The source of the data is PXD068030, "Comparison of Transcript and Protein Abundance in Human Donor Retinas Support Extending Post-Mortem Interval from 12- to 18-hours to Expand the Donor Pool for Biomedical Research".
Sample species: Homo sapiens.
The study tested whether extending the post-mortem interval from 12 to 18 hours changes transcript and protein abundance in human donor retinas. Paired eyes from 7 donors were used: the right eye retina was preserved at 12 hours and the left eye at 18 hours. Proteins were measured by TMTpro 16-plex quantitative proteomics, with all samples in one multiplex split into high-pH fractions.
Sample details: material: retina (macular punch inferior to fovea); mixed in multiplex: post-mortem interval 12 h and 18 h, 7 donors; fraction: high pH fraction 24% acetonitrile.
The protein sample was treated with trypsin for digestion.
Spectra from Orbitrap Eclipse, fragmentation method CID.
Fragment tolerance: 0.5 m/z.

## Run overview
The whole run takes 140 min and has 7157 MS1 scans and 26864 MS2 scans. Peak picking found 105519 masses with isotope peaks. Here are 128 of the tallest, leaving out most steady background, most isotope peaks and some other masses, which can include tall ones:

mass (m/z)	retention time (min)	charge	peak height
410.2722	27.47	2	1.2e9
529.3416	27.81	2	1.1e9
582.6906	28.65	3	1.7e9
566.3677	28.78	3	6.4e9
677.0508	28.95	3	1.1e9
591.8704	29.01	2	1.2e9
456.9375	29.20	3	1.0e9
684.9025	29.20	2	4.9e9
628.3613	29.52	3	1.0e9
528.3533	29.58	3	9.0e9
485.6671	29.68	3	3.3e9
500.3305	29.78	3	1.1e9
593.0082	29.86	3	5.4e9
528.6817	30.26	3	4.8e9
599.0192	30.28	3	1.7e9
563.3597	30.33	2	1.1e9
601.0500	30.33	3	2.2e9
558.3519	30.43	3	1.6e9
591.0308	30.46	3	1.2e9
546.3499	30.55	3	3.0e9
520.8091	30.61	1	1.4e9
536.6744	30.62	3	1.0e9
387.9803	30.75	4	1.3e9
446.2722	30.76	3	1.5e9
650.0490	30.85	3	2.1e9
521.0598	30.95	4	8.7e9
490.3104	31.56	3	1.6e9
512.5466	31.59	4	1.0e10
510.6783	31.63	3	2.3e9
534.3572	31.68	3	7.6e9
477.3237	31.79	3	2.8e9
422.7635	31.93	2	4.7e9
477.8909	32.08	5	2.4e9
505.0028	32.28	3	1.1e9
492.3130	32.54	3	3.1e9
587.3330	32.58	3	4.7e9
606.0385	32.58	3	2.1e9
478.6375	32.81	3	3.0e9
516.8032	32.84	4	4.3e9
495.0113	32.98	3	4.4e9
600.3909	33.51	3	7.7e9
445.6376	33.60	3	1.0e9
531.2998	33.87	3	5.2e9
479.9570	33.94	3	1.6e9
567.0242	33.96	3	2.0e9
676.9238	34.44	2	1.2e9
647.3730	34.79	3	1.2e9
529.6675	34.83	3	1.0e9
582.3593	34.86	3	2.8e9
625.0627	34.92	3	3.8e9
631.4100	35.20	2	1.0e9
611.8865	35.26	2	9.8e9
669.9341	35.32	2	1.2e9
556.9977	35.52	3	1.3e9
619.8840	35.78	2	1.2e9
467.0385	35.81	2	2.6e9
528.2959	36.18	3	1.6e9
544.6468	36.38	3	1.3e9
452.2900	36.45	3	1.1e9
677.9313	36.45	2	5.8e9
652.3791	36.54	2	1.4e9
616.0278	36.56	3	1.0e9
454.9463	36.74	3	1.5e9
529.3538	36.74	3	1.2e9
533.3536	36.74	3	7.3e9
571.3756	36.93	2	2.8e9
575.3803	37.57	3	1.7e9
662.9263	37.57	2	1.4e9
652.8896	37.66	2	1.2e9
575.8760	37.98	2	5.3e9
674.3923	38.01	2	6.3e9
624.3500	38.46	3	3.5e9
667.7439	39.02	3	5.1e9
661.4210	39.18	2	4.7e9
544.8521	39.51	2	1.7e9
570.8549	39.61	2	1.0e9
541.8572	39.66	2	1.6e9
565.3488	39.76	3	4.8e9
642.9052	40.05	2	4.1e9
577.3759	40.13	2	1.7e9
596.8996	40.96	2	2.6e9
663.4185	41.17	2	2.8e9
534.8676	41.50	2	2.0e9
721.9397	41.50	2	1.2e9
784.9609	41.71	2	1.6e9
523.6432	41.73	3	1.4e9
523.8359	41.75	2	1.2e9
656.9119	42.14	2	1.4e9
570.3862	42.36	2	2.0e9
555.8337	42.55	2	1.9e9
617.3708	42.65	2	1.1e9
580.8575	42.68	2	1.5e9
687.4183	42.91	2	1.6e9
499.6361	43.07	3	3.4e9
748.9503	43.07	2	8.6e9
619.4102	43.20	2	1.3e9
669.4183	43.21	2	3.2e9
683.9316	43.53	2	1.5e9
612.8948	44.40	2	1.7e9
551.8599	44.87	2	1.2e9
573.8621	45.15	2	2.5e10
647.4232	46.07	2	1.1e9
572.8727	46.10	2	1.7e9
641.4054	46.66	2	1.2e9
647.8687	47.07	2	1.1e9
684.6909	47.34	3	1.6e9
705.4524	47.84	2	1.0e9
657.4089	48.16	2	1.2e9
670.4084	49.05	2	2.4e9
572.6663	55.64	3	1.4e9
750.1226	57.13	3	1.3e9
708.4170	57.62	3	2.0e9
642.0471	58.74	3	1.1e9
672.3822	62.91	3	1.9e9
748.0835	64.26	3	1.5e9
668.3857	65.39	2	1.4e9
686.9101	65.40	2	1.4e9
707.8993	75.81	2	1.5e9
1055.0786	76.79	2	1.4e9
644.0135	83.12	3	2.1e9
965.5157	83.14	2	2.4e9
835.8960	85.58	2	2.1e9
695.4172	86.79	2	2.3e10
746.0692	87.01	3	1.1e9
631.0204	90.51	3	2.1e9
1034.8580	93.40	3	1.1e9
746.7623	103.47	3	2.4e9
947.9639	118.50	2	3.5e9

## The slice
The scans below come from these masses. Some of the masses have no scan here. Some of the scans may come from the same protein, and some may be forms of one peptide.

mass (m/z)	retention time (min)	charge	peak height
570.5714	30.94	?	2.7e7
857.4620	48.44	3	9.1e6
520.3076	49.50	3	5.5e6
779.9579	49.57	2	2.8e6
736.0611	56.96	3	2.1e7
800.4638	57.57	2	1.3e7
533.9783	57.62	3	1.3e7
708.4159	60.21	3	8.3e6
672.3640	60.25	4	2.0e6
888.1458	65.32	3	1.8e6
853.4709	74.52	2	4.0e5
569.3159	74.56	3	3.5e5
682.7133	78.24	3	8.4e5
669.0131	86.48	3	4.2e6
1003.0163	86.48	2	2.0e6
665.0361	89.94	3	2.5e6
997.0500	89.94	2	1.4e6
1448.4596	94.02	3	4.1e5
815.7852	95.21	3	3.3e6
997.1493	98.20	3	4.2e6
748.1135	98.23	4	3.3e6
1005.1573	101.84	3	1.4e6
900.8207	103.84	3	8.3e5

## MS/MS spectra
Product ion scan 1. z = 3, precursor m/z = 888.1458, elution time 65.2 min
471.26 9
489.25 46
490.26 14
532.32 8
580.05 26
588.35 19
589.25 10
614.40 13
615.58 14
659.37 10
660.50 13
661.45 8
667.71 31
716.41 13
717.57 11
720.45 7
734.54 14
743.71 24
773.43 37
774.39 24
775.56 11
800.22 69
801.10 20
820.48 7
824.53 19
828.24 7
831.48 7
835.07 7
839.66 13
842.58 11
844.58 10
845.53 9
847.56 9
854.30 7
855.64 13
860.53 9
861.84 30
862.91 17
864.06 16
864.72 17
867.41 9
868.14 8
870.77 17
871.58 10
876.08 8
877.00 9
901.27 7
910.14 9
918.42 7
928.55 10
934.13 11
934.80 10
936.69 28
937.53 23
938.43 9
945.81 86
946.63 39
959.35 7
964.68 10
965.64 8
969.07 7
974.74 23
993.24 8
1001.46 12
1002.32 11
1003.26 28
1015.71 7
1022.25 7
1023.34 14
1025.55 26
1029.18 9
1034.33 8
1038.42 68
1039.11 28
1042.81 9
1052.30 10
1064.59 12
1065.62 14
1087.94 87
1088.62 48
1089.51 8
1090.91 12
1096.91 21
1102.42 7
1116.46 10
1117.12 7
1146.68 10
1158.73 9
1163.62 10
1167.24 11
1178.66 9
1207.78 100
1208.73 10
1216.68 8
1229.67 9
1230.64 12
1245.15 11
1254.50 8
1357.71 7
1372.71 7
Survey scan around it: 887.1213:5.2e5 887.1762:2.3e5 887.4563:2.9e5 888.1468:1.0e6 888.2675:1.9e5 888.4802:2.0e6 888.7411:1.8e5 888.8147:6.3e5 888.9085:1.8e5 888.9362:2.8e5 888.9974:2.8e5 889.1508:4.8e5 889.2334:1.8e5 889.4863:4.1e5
Matches:
#1 (tmtpro)-QVQLDAQAAQQLQYGGAVGTVGR - 99%
Source protein: Toll-interacting protein (TOLLIP, Q9H0E2)
Peak assignments: b18 2+ at 1087.94, y19 2+ or b14 2+ at 945.81, b12 2+ at 800.22, b17 2+ at 1038.42, y5 at 489.25, y9 at 773.43, y9 M+1 at 774.39, y6 at 588.35, y5 M+1 at 490.26, b3 at 660.50, y8 at 716.41, y11 at 1064.59, y7 at 659.37, b8 at 1158.73, b17-H2O 2+ at 1029.18, y5-H2O at 471.26, a5 at 860.53, b9 at 1229.67, b2 at 532.32, y10-H2O at 918.42, b10 at 1357.71

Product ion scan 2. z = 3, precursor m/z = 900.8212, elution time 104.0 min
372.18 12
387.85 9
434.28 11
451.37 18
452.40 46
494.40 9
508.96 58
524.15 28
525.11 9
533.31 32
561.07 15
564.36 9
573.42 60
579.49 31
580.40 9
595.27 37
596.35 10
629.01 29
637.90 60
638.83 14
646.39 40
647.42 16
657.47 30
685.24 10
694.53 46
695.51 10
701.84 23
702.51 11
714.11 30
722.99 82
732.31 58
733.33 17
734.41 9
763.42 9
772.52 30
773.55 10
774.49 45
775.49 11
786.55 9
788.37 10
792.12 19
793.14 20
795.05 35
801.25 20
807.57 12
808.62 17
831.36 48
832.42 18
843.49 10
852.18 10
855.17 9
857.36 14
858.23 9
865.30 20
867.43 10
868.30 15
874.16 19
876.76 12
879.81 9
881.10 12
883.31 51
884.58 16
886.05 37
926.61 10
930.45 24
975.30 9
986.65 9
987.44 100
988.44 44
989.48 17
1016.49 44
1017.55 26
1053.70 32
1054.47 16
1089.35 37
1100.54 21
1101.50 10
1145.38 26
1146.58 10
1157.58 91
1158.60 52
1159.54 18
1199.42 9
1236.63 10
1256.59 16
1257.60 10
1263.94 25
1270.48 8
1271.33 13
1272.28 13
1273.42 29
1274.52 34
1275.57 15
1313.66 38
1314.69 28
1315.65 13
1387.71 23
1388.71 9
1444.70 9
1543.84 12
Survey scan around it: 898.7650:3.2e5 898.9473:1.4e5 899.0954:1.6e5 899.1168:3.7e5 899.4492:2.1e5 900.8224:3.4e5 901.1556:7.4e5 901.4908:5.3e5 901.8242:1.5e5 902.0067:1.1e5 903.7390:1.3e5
Matches:
#1 (tmtpro)-EVIQELEELGVGIGVVHAGYER - 99%
Source protein: DnaJ homolog subfamily C member 16 (DNAJC16, Q9Y2G8)
Peak assignments: y9 at 987.44, y11 at 1157.58, y6 at 732.31, y11 M+1 at 1158.60, y7 at 831.36, b4 at 774.49, b6 at 1016.49, y9 M+1 at 988.44, b3 at 646.39, y13 at 1313.66, b14 2+ at 886.05, b18 2+ at 1089.35, y5 at 595.27, b8 at 1274.52, b2 at 533.31, b17 2+ at 1053.70, y11 2+ at 579.49, y13 2+ at 657.47, b11 2+ at 772.52, y14 2+ at 714.11, y12 2+ at 629.01, y13 M+1 at 1314.69, y4 at 524.15, b6 M+1 at 1017.55, b21 2+ at 1263.94, y8 at 930.45, b9 at 1387.71, y10 at 1100.54, y7 M+1 at 832.42, y6 M+1 at 733.33, y12 or b8-H2O at 1256.59, b3 M+1 at 647.42, b8 M+1 at 1275.57, b13 2+ at 857.36, b11 at 1543.84, b4 M+1 at 775.49, b1 at 434.28, y10 M+1 at 1101.50, y5 M+1 at 596.35, b15-H2O 2+ at 926.61, b11-H2O 2+ at 763.42, y4 M+1 at 525.11, b9 M+1 at 1388.71, y9 2+ at 494.40, b20 2+ at 1199.42, b10 at 1444.70

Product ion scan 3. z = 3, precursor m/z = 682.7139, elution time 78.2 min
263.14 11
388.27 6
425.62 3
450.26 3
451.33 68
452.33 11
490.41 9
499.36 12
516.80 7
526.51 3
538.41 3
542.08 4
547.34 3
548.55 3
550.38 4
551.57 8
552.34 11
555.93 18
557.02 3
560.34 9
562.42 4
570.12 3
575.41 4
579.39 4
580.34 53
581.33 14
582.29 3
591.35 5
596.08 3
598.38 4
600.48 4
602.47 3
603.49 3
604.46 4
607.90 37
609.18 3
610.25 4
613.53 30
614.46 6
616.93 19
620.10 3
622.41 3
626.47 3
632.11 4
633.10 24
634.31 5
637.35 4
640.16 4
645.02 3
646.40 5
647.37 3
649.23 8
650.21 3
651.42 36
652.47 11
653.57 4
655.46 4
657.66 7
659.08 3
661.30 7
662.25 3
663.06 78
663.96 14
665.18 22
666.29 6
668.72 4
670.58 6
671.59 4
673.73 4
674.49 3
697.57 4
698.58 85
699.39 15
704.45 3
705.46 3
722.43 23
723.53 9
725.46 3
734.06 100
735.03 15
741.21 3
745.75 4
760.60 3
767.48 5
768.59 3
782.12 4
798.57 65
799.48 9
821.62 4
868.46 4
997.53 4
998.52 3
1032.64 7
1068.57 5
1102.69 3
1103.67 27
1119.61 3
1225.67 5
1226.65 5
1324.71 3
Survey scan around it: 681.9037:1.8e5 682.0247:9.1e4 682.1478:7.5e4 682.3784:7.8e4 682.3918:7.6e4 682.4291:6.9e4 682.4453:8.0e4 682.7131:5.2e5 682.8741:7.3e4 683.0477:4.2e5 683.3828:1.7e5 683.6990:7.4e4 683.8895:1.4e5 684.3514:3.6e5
Matches:
#1 (tmtpro)-SLDFTELDVAAEK(tmtpro) - 99%
Source protein: Angiotensinogen (AGT, P01019)
Peak assignments: b11 2+ at 734.06, b10 2+ at 698.58, b9 2+ at 663.06, y1 at 451.33, b12 2+ at 798.57, y2 at 580.34, y3 at 651.42, b8 2+ at 613.53, y4 at 722.43, b7 2+ at 555.93, y2 M+1 at 581.33, b6 2+ at 499.36, y1 M+1 at 452.33, y3 M+1 at 652.47, b6-H2O 2+ at 490.41, y4 M+1 at 723.53, b8 at 1225.67, b4 at 767.48, b8 M+1 at 1226.65, b6 at 997.53, y5 at 821.62, b5 at 868.46, b4 M+1 at 768.59, y4-H2O at 704.45, b9 at 1324.71, b6 M+1 at 998.52

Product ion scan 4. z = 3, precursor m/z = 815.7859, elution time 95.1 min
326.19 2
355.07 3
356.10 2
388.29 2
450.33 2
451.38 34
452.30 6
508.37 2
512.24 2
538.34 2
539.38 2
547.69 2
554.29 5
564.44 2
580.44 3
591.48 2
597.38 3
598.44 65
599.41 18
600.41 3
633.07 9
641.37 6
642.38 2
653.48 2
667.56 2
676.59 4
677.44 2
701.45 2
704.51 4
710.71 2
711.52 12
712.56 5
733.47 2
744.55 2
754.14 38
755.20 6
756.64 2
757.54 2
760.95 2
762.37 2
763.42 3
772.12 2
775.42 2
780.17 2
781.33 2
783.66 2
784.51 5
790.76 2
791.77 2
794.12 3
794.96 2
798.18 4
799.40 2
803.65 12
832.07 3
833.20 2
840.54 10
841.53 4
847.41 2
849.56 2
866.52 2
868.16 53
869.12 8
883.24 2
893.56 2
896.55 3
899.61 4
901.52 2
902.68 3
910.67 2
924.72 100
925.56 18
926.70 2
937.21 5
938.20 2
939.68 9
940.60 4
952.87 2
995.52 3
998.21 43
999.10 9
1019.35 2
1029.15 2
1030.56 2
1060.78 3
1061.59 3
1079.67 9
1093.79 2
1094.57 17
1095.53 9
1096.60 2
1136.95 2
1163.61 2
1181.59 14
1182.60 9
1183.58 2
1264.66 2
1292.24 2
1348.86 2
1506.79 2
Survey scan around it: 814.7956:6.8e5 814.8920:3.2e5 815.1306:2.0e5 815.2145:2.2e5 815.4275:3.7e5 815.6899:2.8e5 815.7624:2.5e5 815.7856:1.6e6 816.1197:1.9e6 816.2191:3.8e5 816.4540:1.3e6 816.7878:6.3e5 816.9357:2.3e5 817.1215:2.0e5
Matches:
#1 (tmtpro)-VAFDEEVSPEVVEIFK(tmtpro) - 99%
Source protein: Myotubularin-related protein 13 (SBF2, Q86WG5)
Peak assignments: b14 2+ at 924.72, y2 at 598.44, b13 2+ at 868.16, b15 2+ at 998.21, b11 2+ at 754.14, y1 at 451.38, y2 M+1 at 599.41, b7 at 1094.57, b8 at 1181.59, y3 at 711.52, b12 2+ at 803.65, y4 at 840.54, b7 M+1 at 1095.53, y8 2+ at 633.07, b8 M+1 at 1182.60, y5 at 939.68, y1 M+1 at 452.30, y3 M+1 at 712.56, y5 M+1 at 940.60, y9 2+ at 676.59, b10 2+ at 704.51, y4 M+1 at 841.53, y2-H2O at 580.44, b6 at 995.52, b8 2+ at 591.48, b11 at 1506.79

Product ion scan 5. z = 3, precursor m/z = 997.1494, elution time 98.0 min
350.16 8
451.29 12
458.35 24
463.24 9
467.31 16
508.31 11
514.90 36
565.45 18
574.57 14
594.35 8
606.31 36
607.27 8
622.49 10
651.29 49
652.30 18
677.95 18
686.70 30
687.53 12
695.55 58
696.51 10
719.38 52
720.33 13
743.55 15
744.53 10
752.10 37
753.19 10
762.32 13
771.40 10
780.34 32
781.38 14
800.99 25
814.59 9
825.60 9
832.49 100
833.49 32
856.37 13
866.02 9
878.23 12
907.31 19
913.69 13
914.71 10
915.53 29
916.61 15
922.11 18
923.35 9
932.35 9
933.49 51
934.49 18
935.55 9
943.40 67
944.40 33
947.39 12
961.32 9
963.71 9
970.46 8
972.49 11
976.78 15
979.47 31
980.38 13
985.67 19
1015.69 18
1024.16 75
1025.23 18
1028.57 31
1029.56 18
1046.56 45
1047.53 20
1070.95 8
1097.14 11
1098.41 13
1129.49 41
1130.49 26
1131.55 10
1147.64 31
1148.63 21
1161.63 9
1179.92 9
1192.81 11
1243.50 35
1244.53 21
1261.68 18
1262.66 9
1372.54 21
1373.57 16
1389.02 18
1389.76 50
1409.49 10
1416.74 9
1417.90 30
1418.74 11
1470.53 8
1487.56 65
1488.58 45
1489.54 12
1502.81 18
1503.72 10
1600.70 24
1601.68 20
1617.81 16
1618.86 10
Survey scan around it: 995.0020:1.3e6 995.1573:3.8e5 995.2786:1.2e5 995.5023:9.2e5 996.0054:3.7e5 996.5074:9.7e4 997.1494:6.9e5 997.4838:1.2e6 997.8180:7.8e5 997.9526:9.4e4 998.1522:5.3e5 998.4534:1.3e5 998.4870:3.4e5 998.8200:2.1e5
Matches:
#1 (tmtpro)-EGDIITLTNQIDENWYEGMLHGH - 99%
Source protein: Endophilin-A1 (SH3GL2, Q99962)
Peak assignments: b5 at 832.49, b15 2+ at 1024.16, y8 at 943.40, y12 at 1487.56, b10 2+ at 695.55, b4 at 719.38, b6 at 933.49, b10 at 1389.76, y6 at 651.29, b7 at 1046.56, y12 M+1 at 1488.58, y9 at 1129.49, b11 2+ at 752.10, b3 at 606.31, y10 at 1243.50, y8 M+1 at 944.40, b5 M+1 at 833.49, y7 at 780.34, b7-H2O at 1028.57, b8 at 1147.64, b22 2+ at 1417.90, y11 2+ or y17 3+ at 686.70, b6-H2O at 915.53, y9 M+1 at 1130.49, y13 2+ at 800.99, y13 at 1600.70, y11 at 1372.54, y10 M+1 at 1244.53, b8 M+1 at 1148.63, b7 M+1 at 1047.53, y13 M+1 at 1601.68, b7-H2O M+1 at 1029.56, y15 2+ or b14-H2O 2+ at 922.11, b9 at 1261.68, b6 M+1 at 934.49, y6 M+1 at 652.30, b11 at 1502.81, y11 M+1 at 1373.57, b12 at 1617.81, b6-H2O M+1 at 916.61, y7 M+1 at 781.38, y7-H2O at 762.32, b4 M+1 at 720.33, y16 2+ at 972.49, y20 2+ at 1192.81, b12 M+1 at 1618.86, b11 M+1 at 1503.72, b9 M+1 at 1262.66, y4 at 463.24, b3 M+1 at 607.27, y12-NH3 at 1470.53, y5 at 594.35, y3 at 350.16

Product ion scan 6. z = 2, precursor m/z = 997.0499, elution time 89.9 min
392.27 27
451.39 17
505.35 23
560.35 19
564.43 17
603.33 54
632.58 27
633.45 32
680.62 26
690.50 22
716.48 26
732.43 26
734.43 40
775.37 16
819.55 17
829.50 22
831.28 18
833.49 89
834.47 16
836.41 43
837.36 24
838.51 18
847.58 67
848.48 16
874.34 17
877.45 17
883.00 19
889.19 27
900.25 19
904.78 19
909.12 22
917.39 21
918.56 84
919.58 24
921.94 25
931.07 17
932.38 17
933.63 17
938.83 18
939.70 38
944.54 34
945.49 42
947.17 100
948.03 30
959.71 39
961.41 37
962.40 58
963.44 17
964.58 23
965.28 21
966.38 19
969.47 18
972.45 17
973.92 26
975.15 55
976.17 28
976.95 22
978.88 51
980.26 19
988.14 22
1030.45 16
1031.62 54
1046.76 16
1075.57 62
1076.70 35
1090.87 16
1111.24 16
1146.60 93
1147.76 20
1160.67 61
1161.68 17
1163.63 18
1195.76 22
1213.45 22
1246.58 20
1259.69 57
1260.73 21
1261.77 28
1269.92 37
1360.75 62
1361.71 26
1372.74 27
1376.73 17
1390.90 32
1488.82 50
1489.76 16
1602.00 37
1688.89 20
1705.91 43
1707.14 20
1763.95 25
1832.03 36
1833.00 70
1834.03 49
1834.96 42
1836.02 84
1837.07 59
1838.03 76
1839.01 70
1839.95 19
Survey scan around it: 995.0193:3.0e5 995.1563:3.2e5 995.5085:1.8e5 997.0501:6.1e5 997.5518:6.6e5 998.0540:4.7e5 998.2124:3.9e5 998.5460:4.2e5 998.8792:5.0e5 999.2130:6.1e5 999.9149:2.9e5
Matches:
#1 (tmtpro)-SLQTLALETEWELR - 99%
Source protein: ER membrane protein complex subunit 1 (EMC1, Q8N766)
Peak assignments: y9 at 1146.60, y6 at 833.49, b6 at 918.56, b5 at 847.58, y8 at 1075.57, y11 at 1360.75, b8 at 1160.67, y7 at 962.40, y10 at 1259.69, b7 at 1031.62, y4 at 603.33, y12 at 1488.82, b12 at 1705.91, b4 at 734.43, y13 at 1602.00, y8 M+1 at 1076.70, b3 at 633.45, b10 at 1390.90, b9 at 1261.77, b1 at 392.27, b10-H2O at 1372.74, y5 at 732.43, b4-H2O at 716.48, y11 M+1 at 1361.71, b6 M+1 at 919.58, b2 at 505.35, b5-H2O at 829.50, precursor-H2O 2+ at 988.14, y10 M+1 at 1260.73, y9 M+1 at 1147.76, b12-NH3 at 1688.89, b8 M+1 at 1161.68, y7 M+1 at 963.44, a5 at 819.55, y12 M+1 at 1489.76, y6 M+1 at 834.47, b5 M+1 at 848.48

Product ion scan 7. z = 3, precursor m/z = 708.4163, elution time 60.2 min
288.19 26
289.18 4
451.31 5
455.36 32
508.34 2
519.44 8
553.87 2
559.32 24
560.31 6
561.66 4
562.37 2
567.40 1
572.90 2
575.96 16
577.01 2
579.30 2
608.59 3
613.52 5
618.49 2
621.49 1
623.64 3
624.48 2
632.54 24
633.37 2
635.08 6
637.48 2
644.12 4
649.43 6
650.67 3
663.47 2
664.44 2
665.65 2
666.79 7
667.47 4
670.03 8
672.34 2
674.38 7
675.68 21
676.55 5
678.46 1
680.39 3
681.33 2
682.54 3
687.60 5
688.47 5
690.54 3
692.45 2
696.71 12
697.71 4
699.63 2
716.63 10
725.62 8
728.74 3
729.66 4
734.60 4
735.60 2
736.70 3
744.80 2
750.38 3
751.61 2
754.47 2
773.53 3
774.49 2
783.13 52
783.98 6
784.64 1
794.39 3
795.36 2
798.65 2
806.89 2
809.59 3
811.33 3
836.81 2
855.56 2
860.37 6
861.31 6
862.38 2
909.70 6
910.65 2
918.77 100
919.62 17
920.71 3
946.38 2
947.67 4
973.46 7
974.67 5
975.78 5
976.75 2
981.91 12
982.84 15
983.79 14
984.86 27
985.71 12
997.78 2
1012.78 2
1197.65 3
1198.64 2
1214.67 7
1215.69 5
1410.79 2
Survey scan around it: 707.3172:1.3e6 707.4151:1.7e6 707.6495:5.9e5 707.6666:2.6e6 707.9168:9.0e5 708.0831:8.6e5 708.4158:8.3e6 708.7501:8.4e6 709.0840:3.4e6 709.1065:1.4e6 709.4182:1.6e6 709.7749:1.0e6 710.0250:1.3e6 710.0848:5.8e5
Matches:
#1 (tmtpro)-K(tmtpro)GDQILSVN(deam)GVDLR - 99%
Source protein: Disks large homolog 4 (DLG4, P78352)
Peak assignments: b12 2+ at 918.77, b9 2+ at 783.13, b3 2+ at 455.36, y2 at 288.19, y5 at 559.32, b6 2+ at 632.54, b7 2+ at 675.68, b5 2+ at 575.96, b8-H2O 2+ at 716.63, b8 2+ at 725.62, y9 at 973.46, y11 at 1214.67, y6 at 674.38, y5 M+1 at 560.31, y8 at 860.37, y11 M+1 at 1215.69, y7 at 773.53, y11-NH3 at 1197.65, y7 M+1 at 774.49, y11-NH3 M+1 at 1198.64

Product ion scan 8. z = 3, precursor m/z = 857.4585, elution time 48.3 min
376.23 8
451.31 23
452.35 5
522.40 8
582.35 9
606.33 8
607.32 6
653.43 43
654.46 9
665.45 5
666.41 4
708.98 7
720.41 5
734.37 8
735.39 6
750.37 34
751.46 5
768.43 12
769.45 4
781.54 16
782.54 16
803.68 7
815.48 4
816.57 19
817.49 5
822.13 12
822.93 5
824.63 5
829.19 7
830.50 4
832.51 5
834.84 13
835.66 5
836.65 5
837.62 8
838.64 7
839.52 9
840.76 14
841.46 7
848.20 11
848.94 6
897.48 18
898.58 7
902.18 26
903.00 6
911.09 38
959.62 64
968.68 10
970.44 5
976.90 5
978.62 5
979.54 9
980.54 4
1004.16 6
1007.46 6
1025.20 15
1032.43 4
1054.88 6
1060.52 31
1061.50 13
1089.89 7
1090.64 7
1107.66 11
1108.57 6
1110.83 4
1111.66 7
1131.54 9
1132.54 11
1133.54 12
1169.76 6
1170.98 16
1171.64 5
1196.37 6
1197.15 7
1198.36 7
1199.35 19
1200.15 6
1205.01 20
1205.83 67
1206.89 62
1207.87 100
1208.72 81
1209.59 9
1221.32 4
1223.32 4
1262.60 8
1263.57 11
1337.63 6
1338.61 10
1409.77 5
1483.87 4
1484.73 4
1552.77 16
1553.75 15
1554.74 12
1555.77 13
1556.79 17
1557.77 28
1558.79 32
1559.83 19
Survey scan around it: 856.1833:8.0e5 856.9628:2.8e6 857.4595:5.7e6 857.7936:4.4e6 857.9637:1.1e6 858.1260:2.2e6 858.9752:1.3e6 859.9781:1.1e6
Matches:
#1 (tmtpro)-SATADQEFSK(tmtpro)EDMAK(tmtpro) - 99%
Source protein: 4'-phosphopantetheine phosphatase (PANK4, Q9NVE7)
Peak assignments: b12 2+ at 959.62, y3 at 653.43, y10 2+ at 911.09, b5 at 750.37, b14 2+ at 1060.52, b11 2+ or y10-H2O 2+ at 902.18, y1 at 451.31, y5 at 897.48, b13 2+ at 1025.20, y4 at 768.43, y11 2+ at 968.68, y3 M+1 at 654.46, y2 at 522.40, b10 2+ at 837.62, y5 M+1 at 898.58, y7 2+ at 708.98, y12 2+ at 1004.16, b7 at 1007.46, y1 M+1 at 452.35, y4 M+1 at 769.45

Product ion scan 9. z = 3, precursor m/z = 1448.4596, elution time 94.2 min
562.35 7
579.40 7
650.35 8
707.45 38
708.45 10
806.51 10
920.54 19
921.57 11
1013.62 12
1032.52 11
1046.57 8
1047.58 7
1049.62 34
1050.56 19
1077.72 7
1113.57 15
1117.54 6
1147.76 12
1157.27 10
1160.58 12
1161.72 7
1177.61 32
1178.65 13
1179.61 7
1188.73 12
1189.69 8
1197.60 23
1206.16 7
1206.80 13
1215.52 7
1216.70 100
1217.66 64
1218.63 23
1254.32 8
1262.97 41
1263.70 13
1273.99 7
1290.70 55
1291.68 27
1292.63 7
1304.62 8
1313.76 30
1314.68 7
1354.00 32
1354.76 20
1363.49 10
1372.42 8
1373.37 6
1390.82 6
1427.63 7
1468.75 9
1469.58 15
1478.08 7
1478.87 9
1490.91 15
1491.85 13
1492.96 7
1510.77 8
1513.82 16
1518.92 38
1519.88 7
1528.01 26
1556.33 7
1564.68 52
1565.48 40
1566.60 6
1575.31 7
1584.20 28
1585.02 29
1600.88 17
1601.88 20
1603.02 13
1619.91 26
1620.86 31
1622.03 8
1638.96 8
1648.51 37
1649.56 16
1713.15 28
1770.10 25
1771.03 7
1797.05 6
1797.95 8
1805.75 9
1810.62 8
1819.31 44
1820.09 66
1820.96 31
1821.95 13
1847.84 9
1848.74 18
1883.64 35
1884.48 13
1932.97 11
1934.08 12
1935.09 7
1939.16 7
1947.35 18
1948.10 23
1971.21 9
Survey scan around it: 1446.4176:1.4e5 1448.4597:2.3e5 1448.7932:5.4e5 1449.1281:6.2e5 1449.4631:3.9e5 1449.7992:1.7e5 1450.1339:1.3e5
Matches:
#1 (tmtpro)-VVEREEAVPEASPVTQAGASVITVETVIQENVGAQK(tmtpro) - 99%
Source protein: Band 4.1-like protein 2 (EPB41L2, O43491)
Peak assignments: b8 at 1216.70, y14 at 1820.09, b8 M+1 at 1217.66, y9 at 1290.70, y28 2+ at 1564.68, b32 2+ at 1819.31, b22 2+ at 1262.97, y4 at 707.45, y7 at 1049.62, y8 at 1177.61, y14 M+1 at 1820.96, y12 M+1 at 1620.86, b9 at 1313.76, b28 2+ at 1584.20, y9 M+1 at 1291.68, y12 at 1619.91, y12-H2O at 1601.88, y6 at 920.54, y7 M+1 at 1050.56, b35 2+ at 1947.35, b12 at 1600.88, b11 at 1513.82, y11 at 1490.91, b19 2+ at 1113.57, y8 M+1 at 1178.65, y12-H2O M+1 at 1603.02, y11 M+1 at 1491.85, b16 2+ at 1013.62, y15 M+1 at 1934.08, a8 at 1188.73, b20-H2O 2+ at 1147.76, y6 M+1 at 921.57, y15 at 1932.97, y5 at 806.51, y4 M+1 at 708.45, b26-H2O 2+ at 1468.75, b29-H2O 2+ at 1638.96, b14 M+1 at 1797.95, b6 at 1046.57, y24 2+ at 1372.42, y3 at 650.35, b26 2+ at 1478.08, y2 at 579.40, b21 2+ at 1206.16, b9 M+1 at 1314.68, b18 2+ at 1077.72, y2-NH3 at 562.35, b14 at 1797.05, b7 at 1117.54

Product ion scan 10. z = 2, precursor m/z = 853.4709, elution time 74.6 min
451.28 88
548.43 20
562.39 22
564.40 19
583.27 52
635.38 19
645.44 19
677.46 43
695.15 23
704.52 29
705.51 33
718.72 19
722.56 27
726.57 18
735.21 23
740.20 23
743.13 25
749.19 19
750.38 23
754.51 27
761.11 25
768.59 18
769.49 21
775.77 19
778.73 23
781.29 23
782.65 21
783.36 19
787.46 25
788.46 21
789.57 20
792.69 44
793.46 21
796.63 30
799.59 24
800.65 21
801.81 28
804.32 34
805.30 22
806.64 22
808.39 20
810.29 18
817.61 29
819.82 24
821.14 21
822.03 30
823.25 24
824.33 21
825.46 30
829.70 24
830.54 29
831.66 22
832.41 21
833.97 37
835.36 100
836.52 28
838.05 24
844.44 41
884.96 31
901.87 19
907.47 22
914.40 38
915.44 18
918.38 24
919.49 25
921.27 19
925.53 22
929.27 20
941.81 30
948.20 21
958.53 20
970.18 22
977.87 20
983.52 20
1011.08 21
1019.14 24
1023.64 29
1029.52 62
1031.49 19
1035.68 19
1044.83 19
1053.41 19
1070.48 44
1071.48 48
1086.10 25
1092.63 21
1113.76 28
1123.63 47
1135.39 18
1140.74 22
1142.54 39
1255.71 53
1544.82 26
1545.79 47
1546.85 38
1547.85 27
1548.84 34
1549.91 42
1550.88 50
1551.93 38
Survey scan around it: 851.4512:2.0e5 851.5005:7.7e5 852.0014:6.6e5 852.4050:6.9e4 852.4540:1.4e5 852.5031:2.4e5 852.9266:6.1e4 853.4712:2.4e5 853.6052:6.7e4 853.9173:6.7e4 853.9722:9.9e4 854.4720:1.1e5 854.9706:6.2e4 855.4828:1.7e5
Matches:
#1 (tmtpro)-YDMAEDLLK(tmtpro) - 99%
Source protein: Tetratricopeptide repeat protein 21B (TTC21B, Q7Z4L5)
Peak assignments: y1 at 451.28, b6 at 1029.52, b8 at 1255.71, b2 at 583.27, y7 at 1123.63, y4 at 792.69, y3 at 677.46, precursor-H2O 2+ at 844.44, b7 at 1142.54, b5 at 914.40, y7 2+ at 562.39, y2 at 564.40, b5 M+1 at 915.44

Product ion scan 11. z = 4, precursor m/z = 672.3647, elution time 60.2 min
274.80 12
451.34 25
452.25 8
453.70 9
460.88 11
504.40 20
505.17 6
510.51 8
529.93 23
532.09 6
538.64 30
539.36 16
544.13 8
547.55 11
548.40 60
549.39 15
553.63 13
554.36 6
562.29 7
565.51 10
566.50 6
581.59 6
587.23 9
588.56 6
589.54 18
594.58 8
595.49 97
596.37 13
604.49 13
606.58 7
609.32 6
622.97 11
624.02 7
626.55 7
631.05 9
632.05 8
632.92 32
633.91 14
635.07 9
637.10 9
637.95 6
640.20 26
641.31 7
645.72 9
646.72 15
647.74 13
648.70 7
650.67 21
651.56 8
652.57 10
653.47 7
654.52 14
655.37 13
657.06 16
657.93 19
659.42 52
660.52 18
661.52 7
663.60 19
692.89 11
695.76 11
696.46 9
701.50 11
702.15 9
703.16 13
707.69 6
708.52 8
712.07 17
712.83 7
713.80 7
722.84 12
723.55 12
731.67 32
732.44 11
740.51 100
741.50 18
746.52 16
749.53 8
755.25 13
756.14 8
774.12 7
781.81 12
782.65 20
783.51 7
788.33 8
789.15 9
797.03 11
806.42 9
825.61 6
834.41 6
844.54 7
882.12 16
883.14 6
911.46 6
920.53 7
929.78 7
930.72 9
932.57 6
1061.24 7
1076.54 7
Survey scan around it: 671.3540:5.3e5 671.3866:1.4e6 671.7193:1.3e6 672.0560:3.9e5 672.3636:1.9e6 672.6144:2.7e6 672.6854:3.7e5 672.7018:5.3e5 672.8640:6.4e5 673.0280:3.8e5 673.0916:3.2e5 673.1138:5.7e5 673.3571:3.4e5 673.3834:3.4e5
Matches:
#1 (tmtpro)-EQLMNSSLGSGTASLRSN(deam)PK(tmtpro) - 85%
Source protein: Disks large homolog 4 (DLG4, P78352)
Peak assignments: y12 2+ at 740.51, y2 at 548.40, y10-H2O 2+ at 659.42, y12-H2O 2+ at 731.67, b9 2+ at 632.92, y1 at 451.34, y3 at 663.60, y11 2+ at 712.07, y2 M+1 at 549.39, y13 2+ at 797.03, b4 at 806.42, y6 2+ at 510.51, y1 M+1 at 452.25, b5 at 920.53, b7-H2O at 1076.54, b2 at 562.29, b14 2+ at 834.41

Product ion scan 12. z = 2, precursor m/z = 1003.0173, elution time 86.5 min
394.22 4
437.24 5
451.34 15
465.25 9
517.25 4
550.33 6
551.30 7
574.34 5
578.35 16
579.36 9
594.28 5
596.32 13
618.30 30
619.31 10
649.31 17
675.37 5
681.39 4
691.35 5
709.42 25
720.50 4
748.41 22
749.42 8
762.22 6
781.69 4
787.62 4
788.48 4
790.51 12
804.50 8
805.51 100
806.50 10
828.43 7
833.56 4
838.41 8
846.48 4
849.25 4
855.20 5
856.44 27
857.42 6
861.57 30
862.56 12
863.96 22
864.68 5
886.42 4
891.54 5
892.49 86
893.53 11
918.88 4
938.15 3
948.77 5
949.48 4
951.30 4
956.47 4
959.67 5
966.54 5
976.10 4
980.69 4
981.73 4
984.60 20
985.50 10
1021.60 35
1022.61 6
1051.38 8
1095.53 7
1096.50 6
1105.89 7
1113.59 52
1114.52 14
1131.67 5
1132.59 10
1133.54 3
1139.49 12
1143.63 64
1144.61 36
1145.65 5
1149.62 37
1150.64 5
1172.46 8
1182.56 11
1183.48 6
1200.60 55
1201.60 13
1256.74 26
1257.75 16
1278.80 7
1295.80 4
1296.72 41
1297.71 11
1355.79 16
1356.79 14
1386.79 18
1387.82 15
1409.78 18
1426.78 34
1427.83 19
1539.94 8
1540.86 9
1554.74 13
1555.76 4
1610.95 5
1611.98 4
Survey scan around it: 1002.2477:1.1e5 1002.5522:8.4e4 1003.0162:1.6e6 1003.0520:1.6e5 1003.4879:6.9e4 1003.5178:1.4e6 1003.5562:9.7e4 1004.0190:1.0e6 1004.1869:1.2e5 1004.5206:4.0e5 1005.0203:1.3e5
Matches:
#1 DYFGLLFQESPEQK(tmtpro) - 99%
Source protein: Band 4.1-like protein 2 (EPB41L2, O43491)
Peak assignments: y4 at 805.51, y5 at 892.49, b10 at 1200.60, b9 at 1113.59, y8 at 1296.72, y7 at 1149.62, y6 at 1021.60, b12 at 1426.78, b7 at 856.44, b6 at 709.42, y12 2+ at 863.96, b8 at 984.60, b12 M+1 at 1427.83, y9 at 1409.78, b5-H2O at 578.35, y1 at 451.34, b9 M+1 at 1114.52, b13 at 1554.74, b10 M+1 at 1201.60, b5 at 596.32, y11 2+ at 790.51, b10-H2O at 1182.56, y5 M+1 at 893.53, b8 M+1 at 985.50, y4 M+1 at 806.50, y7-NH3 at 1132.59, b4-H2O at 465.25, b7-H2O at 838.41, y8-H2O at 1278.80, b9-H2O at 1095.53, a7 at 828.43, b7 M+1 at 857.42, y6 M+1 at 1022.61, y7-H2O at 1131.67, y7 M+1 at 1150.64, b8-H2O at 966.54, b13 M+1 at 1555.76, a6 at 681.39, y7-NH3 M+1 at 1133.54

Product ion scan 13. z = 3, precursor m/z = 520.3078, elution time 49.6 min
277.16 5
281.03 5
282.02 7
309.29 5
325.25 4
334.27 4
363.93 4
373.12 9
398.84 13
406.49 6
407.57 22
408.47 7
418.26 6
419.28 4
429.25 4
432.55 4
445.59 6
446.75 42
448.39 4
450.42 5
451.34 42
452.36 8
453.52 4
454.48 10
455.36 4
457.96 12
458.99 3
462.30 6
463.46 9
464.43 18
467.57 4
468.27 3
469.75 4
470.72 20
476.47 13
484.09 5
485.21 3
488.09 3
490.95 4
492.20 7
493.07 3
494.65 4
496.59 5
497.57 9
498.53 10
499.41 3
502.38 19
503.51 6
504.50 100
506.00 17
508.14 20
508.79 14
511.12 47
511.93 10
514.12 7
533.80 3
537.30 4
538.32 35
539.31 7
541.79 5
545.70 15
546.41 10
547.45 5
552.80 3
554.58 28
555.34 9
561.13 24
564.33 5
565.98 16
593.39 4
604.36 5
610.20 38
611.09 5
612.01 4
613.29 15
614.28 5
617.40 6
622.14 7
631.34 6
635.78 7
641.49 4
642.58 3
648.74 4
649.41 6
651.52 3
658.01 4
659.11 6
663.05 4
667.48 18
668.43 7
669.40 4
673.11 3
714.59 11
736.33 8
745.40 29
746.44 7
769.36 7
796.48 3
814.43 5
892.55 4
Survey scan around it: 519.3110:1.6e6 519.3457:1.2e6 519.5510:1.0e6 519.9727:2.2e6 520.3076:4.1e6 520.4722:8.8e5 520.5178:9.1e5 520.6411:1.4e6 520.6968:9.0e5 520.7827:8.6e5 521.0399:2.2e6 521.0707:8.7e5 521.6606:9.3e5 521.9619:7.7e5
Matches:
#1 (tmtpro)-IQAQFESK(tmtpro) - 99%
Source protein: Guanine nucleotide-binding protein G(o) subunit alpha (GNAO1, P09471)
Peak assignments: b6 2+ at 511.12, b5 2+ at 446.75, y1 at 451.34, y2 at 538.32, b4 at 745.40, b6-H2O 2+ at 502.38, y3 at 667.48, y4-H2O 2+ at 398.84, b2 at 546.41, b4 2+ at 373.12, y1 M+1 at 452.36, b4 M+1 at 746.44, y2 M+1 at 539.31, y3 M+1 at 668.43, b3 at 617.40, b1 at 418.26, y4 at 814.43, b2 M+1 at 547.45, b5 at 892.55

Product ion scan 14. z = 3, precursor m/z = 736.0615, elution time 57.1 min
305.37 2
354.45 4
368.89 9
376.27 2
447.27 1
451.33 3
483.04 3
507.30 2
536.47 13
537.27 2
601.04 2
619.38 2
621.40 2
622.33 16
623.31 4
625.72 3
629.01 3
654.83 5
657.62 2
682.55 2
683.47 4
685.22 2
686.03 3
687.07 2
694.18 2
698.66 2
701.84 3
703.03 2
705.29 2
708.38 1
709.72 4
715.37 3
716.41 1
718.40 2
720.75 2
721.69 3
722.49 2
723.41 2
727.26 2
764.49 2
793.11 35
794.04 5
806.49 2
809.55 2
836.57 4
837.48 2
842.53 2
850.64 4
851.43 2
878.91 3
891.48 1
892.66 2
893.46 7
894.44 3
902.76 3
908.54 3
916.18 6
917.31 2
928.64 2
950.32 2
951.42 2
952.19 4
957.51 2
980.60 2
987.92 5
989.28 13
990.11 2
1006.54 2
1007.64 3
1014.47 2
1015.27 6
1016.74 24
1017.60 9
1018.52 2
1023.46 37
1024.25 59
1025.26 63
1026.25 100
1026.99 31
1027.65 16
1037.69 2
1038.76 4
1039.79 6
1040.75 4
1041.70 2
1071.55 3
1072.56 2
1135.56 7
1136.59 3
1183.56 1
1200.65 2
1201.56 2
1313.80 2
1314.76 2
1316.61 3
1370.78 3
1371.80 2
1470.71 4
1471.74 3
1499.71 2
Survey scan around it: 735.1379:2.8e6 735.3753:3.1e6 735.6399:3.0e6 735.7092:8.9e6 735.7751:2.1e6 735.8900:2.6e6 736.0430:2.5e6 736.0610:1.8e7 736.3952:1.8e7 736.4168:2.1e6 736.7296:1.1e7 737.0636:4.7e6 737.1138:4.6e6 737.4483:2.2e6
Matches:
#1 (tmtpro)-AMDTLGIEYGDK(tmtpro)ER - 99%
Source protein: Guanine nucleotide-binding protein G(o) subunit alpha (GNAO1, P09471)
Peak assignments: y11 2+ at 793.11, b13 2+ at 1016.74, b3 at 622.33, y6 2+ at 536.47, y3 2+ at 368.89, b8 at 1135.56, b6 at 893.46, y13 2+ at 916.18, b12 2+ at 952.19, b11 at 1470.71, b5 at 836.57, b3 M+1 at 623.31, y12 2+ at 850.64, b11 M+1 at 1471.74, b8 M+1 at 1136.59, y6 at 1071.55, y9 at 1370.78, y5 at 908.54, y9 2+ at 686.03, b6 M+1 at 894.44, b7 at 1006.54, y7 2+ at 601.04, b1 at 376.27, y7 at 1200.65, y6 M+1 at 1072.56, y8 2+ at 657.62, y9 M+1 at 1371.80, y7 M+1 at 1201.56, b5 M+1 at 837.48

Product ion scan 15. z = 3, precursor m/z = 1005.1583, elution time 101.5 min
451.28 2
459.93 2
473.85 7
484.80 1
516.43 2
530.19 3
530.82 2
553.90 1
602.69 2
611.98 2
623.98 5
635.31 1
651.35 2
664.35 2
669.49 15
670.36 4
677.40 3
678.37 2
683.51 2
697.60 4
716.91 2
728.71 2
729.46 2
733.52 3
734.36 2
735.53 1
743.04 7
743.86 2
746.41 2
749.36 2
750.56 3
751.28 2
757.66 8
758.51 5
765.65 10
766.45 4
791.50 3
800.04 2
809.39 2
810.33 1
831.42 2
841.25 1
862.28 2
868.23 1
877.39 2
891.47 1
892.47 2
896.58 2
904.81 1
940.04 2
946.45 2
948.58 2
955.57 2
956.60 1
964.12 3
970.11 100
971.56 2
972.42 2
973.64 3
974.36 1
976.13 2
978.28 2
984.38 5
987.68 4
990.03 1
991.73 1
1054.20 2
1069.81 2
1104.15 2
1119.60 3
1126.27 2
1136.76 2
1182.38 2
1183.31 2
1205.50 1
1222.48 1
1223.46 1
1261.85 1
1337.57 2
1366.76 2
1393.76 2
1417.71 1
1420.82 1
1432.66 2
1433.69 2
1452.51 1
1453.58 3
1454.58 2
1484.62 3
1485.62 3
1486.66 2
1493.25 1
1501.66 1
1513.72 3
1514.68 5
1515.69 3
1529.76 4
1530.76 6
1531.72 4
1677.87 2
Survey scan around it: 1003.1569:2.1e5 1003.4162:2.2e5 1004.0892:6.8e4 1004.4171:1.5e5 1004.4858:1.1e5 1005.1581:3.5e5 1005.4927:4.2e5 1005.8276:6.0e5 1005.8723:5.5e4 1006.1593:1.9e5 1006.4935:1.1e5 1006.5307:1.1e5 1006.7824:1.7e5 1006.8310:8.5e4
Matches:
#1 (tmtpro)-NTC(cam)EHIYDFPPLSEELISEM(ox)IR - 99%
Source protein: Protein unc-119 homolog A (UNC119, Q13432)
Peak assignments: b8 2+ at 669.49, y13 2+ at 765.65, b9 2+ at 743.04, b5 2+ at 473.85, y13 at 1529.76, b9 M+1 at 1485.62, b9 at 1484.62, b4 at 809.39, y6-H2O at 746.41, b13 2+ at 940.04, b4 M+1 at 810.33

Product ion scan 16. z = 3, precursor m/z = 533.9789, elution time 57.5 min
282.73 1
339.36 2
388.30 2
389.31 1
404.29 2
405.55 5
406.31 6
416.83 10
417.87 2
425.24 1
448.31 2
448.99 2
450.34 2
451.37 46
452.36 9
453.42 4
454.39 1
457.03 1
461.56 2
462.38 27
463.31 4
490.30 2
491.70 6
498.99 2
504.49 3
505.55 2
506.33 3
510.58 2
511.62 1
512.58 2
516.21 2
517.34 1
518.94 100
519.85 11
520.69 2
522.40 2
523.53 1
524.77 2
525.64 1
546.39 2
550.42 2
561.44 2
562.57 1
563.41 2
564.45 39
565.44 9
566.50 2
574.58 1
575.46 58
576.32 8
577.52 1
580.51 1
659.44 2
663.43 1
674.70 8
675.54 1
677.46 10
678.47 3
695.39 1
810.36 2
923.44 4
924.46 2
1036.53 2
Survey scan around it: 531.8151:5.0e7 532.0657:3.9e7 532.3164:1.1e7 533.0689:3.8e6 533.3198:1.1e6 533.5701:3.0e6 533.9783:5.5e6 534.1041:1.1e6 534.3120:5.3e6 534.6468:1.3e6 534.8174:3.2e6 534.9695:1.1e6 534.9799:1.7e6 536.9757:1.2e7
Matches:
#1 (tmtpro)-MGAMNNILK(tmtpro) - 85%
#2 (tmtpro)-AC(cam)NC(cam)LLLK(tmtpro) - 5%
Source protein: Large neutral amino acids transporter small subunit 4 (SLC43A2, Q8N370)
Peak assignments, assuming the first: b7 2+ or y6 2+ at 518.94, b8 2+ at 575.46, y1 at 451.37, y2 at 564.45, b6 2+ at 462.38, y3 at 677.46, y1 M+1 at 452.36, y2 M+1 at 565.44, b6 at 923.44, y3 M+1 at 678.47, b6 M+1 at 924.46

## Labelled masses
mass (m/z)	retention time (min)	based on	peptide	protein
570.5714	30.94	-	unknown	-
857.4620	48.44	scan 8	(tmtpro)-SATADQEFSK(tmtpro)EDMAK(tmtpro)	PANK4
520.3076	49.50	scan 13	(tmtpro)-IQAQFESK(tmtpro)	GNAO1
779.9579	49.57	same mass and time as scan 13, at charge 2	(tmtpro)-IQAQFESK(tmtpro)	GNAO1
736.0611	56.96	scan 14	(tmtpro)-AMDTLGIEYGDK(tmtpro)ER	GNAO1
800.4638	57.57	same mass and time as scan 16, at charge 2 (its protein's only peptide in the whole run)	(tmtpro)-MGAMNNILK(tmtpro)	SLC43A2 (rests on one peptide)
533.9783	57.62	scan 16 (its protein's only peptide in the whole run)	(tmtpro)-MGAMNNILK(tmtpro)	SLC43A2 (rests on one peptide)
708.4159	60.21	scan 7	(tmtpro)-K(tmtpro)GDQILSVN(deam)GVDLR	DLG4
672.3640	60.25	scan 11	(tmtpro)-EQLMNSSLGSGTASLRSN(deam)PK(tmtpro)	DLG4
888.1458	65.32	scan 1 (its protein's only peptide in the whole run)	(tmtpro)-QVQLDAQAAQQLQYGGAVGTVGR	TOLLIP (rests on one peptide)
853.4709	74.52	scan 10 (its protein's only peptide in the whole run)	(tmtpro)-YDMAEDLLK(tmtpro)	TTC21B (rests on one peptide)
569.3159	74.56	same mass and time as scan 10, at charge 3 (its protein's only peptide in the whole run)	(tmtpro)-YDMAEDLLK(tmtpro)	TTC21B (rests on one peptide)
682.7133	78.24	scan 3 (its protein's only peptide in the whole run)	(tmtpro)-SLDFTELDVAAEK(tmtpro)	AGT (rests on one peptide)
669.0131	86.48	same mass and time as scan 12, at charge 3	DYFGLLFQESPEQK(tmtpro)	EPB41L2
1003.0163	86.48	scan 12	DYFGLLFQESPEQK(tmtpro)	EPB41L2
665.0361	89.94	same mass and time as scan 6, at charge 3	(tmtpro)-SLQTLALETEWELR	EMC1
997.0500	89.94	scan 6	(tmtpro)-SLQTLALETEWELR	EMC1
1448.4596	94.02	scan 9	(tmtpro)-VVEREEAVPEASPVTQAGASVITVETVIQENVGAQK(tmtpro)	EPB41L2
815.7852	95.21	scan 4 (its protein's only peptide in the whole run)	(tmtpro)-VAFDEEVSPEVVEIFK(tmtpro)	SBF2 (rests on one peptide)
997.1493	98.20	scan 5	(tmtpro)-EGDIITLTNQIDENWYEGMLHGH	SH3GL2
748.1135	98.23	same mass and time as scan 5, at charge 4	(tmtpro)-EGDIITLTNQIDENWYEGMLHGH	SH3GL2
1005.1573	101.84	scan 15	(tmtpro)-NTC(cam)EHIYDFPPLSEELISEM(ox)IR	UNC119
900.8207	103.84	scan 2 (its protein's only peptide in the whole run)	(tmtpro)-EVIQELEELGVGIGVVHAGYER	DNAJC16 (rests on one peptide)

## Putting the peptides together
- Scans 7 and 11: 2 peptides of Disks large homolog 4 (DLG4, P78352). These scans cover residues 355-368 and 409-428 of its 724 residues.
- Scans 9 and 12: 2 peptides of Band 4.1-like protein 2 (EPB41L2, O43491). These scans cover residues 257-270 and 787-822 of its 1005 residues.
- Scans 13 and 14: 2 peptides of Guanine nucleotide-binding protein G(o) subunit alpha (GNAO1, P09471). These scans cover residues 87-100 and 304-311 of its 354 residues.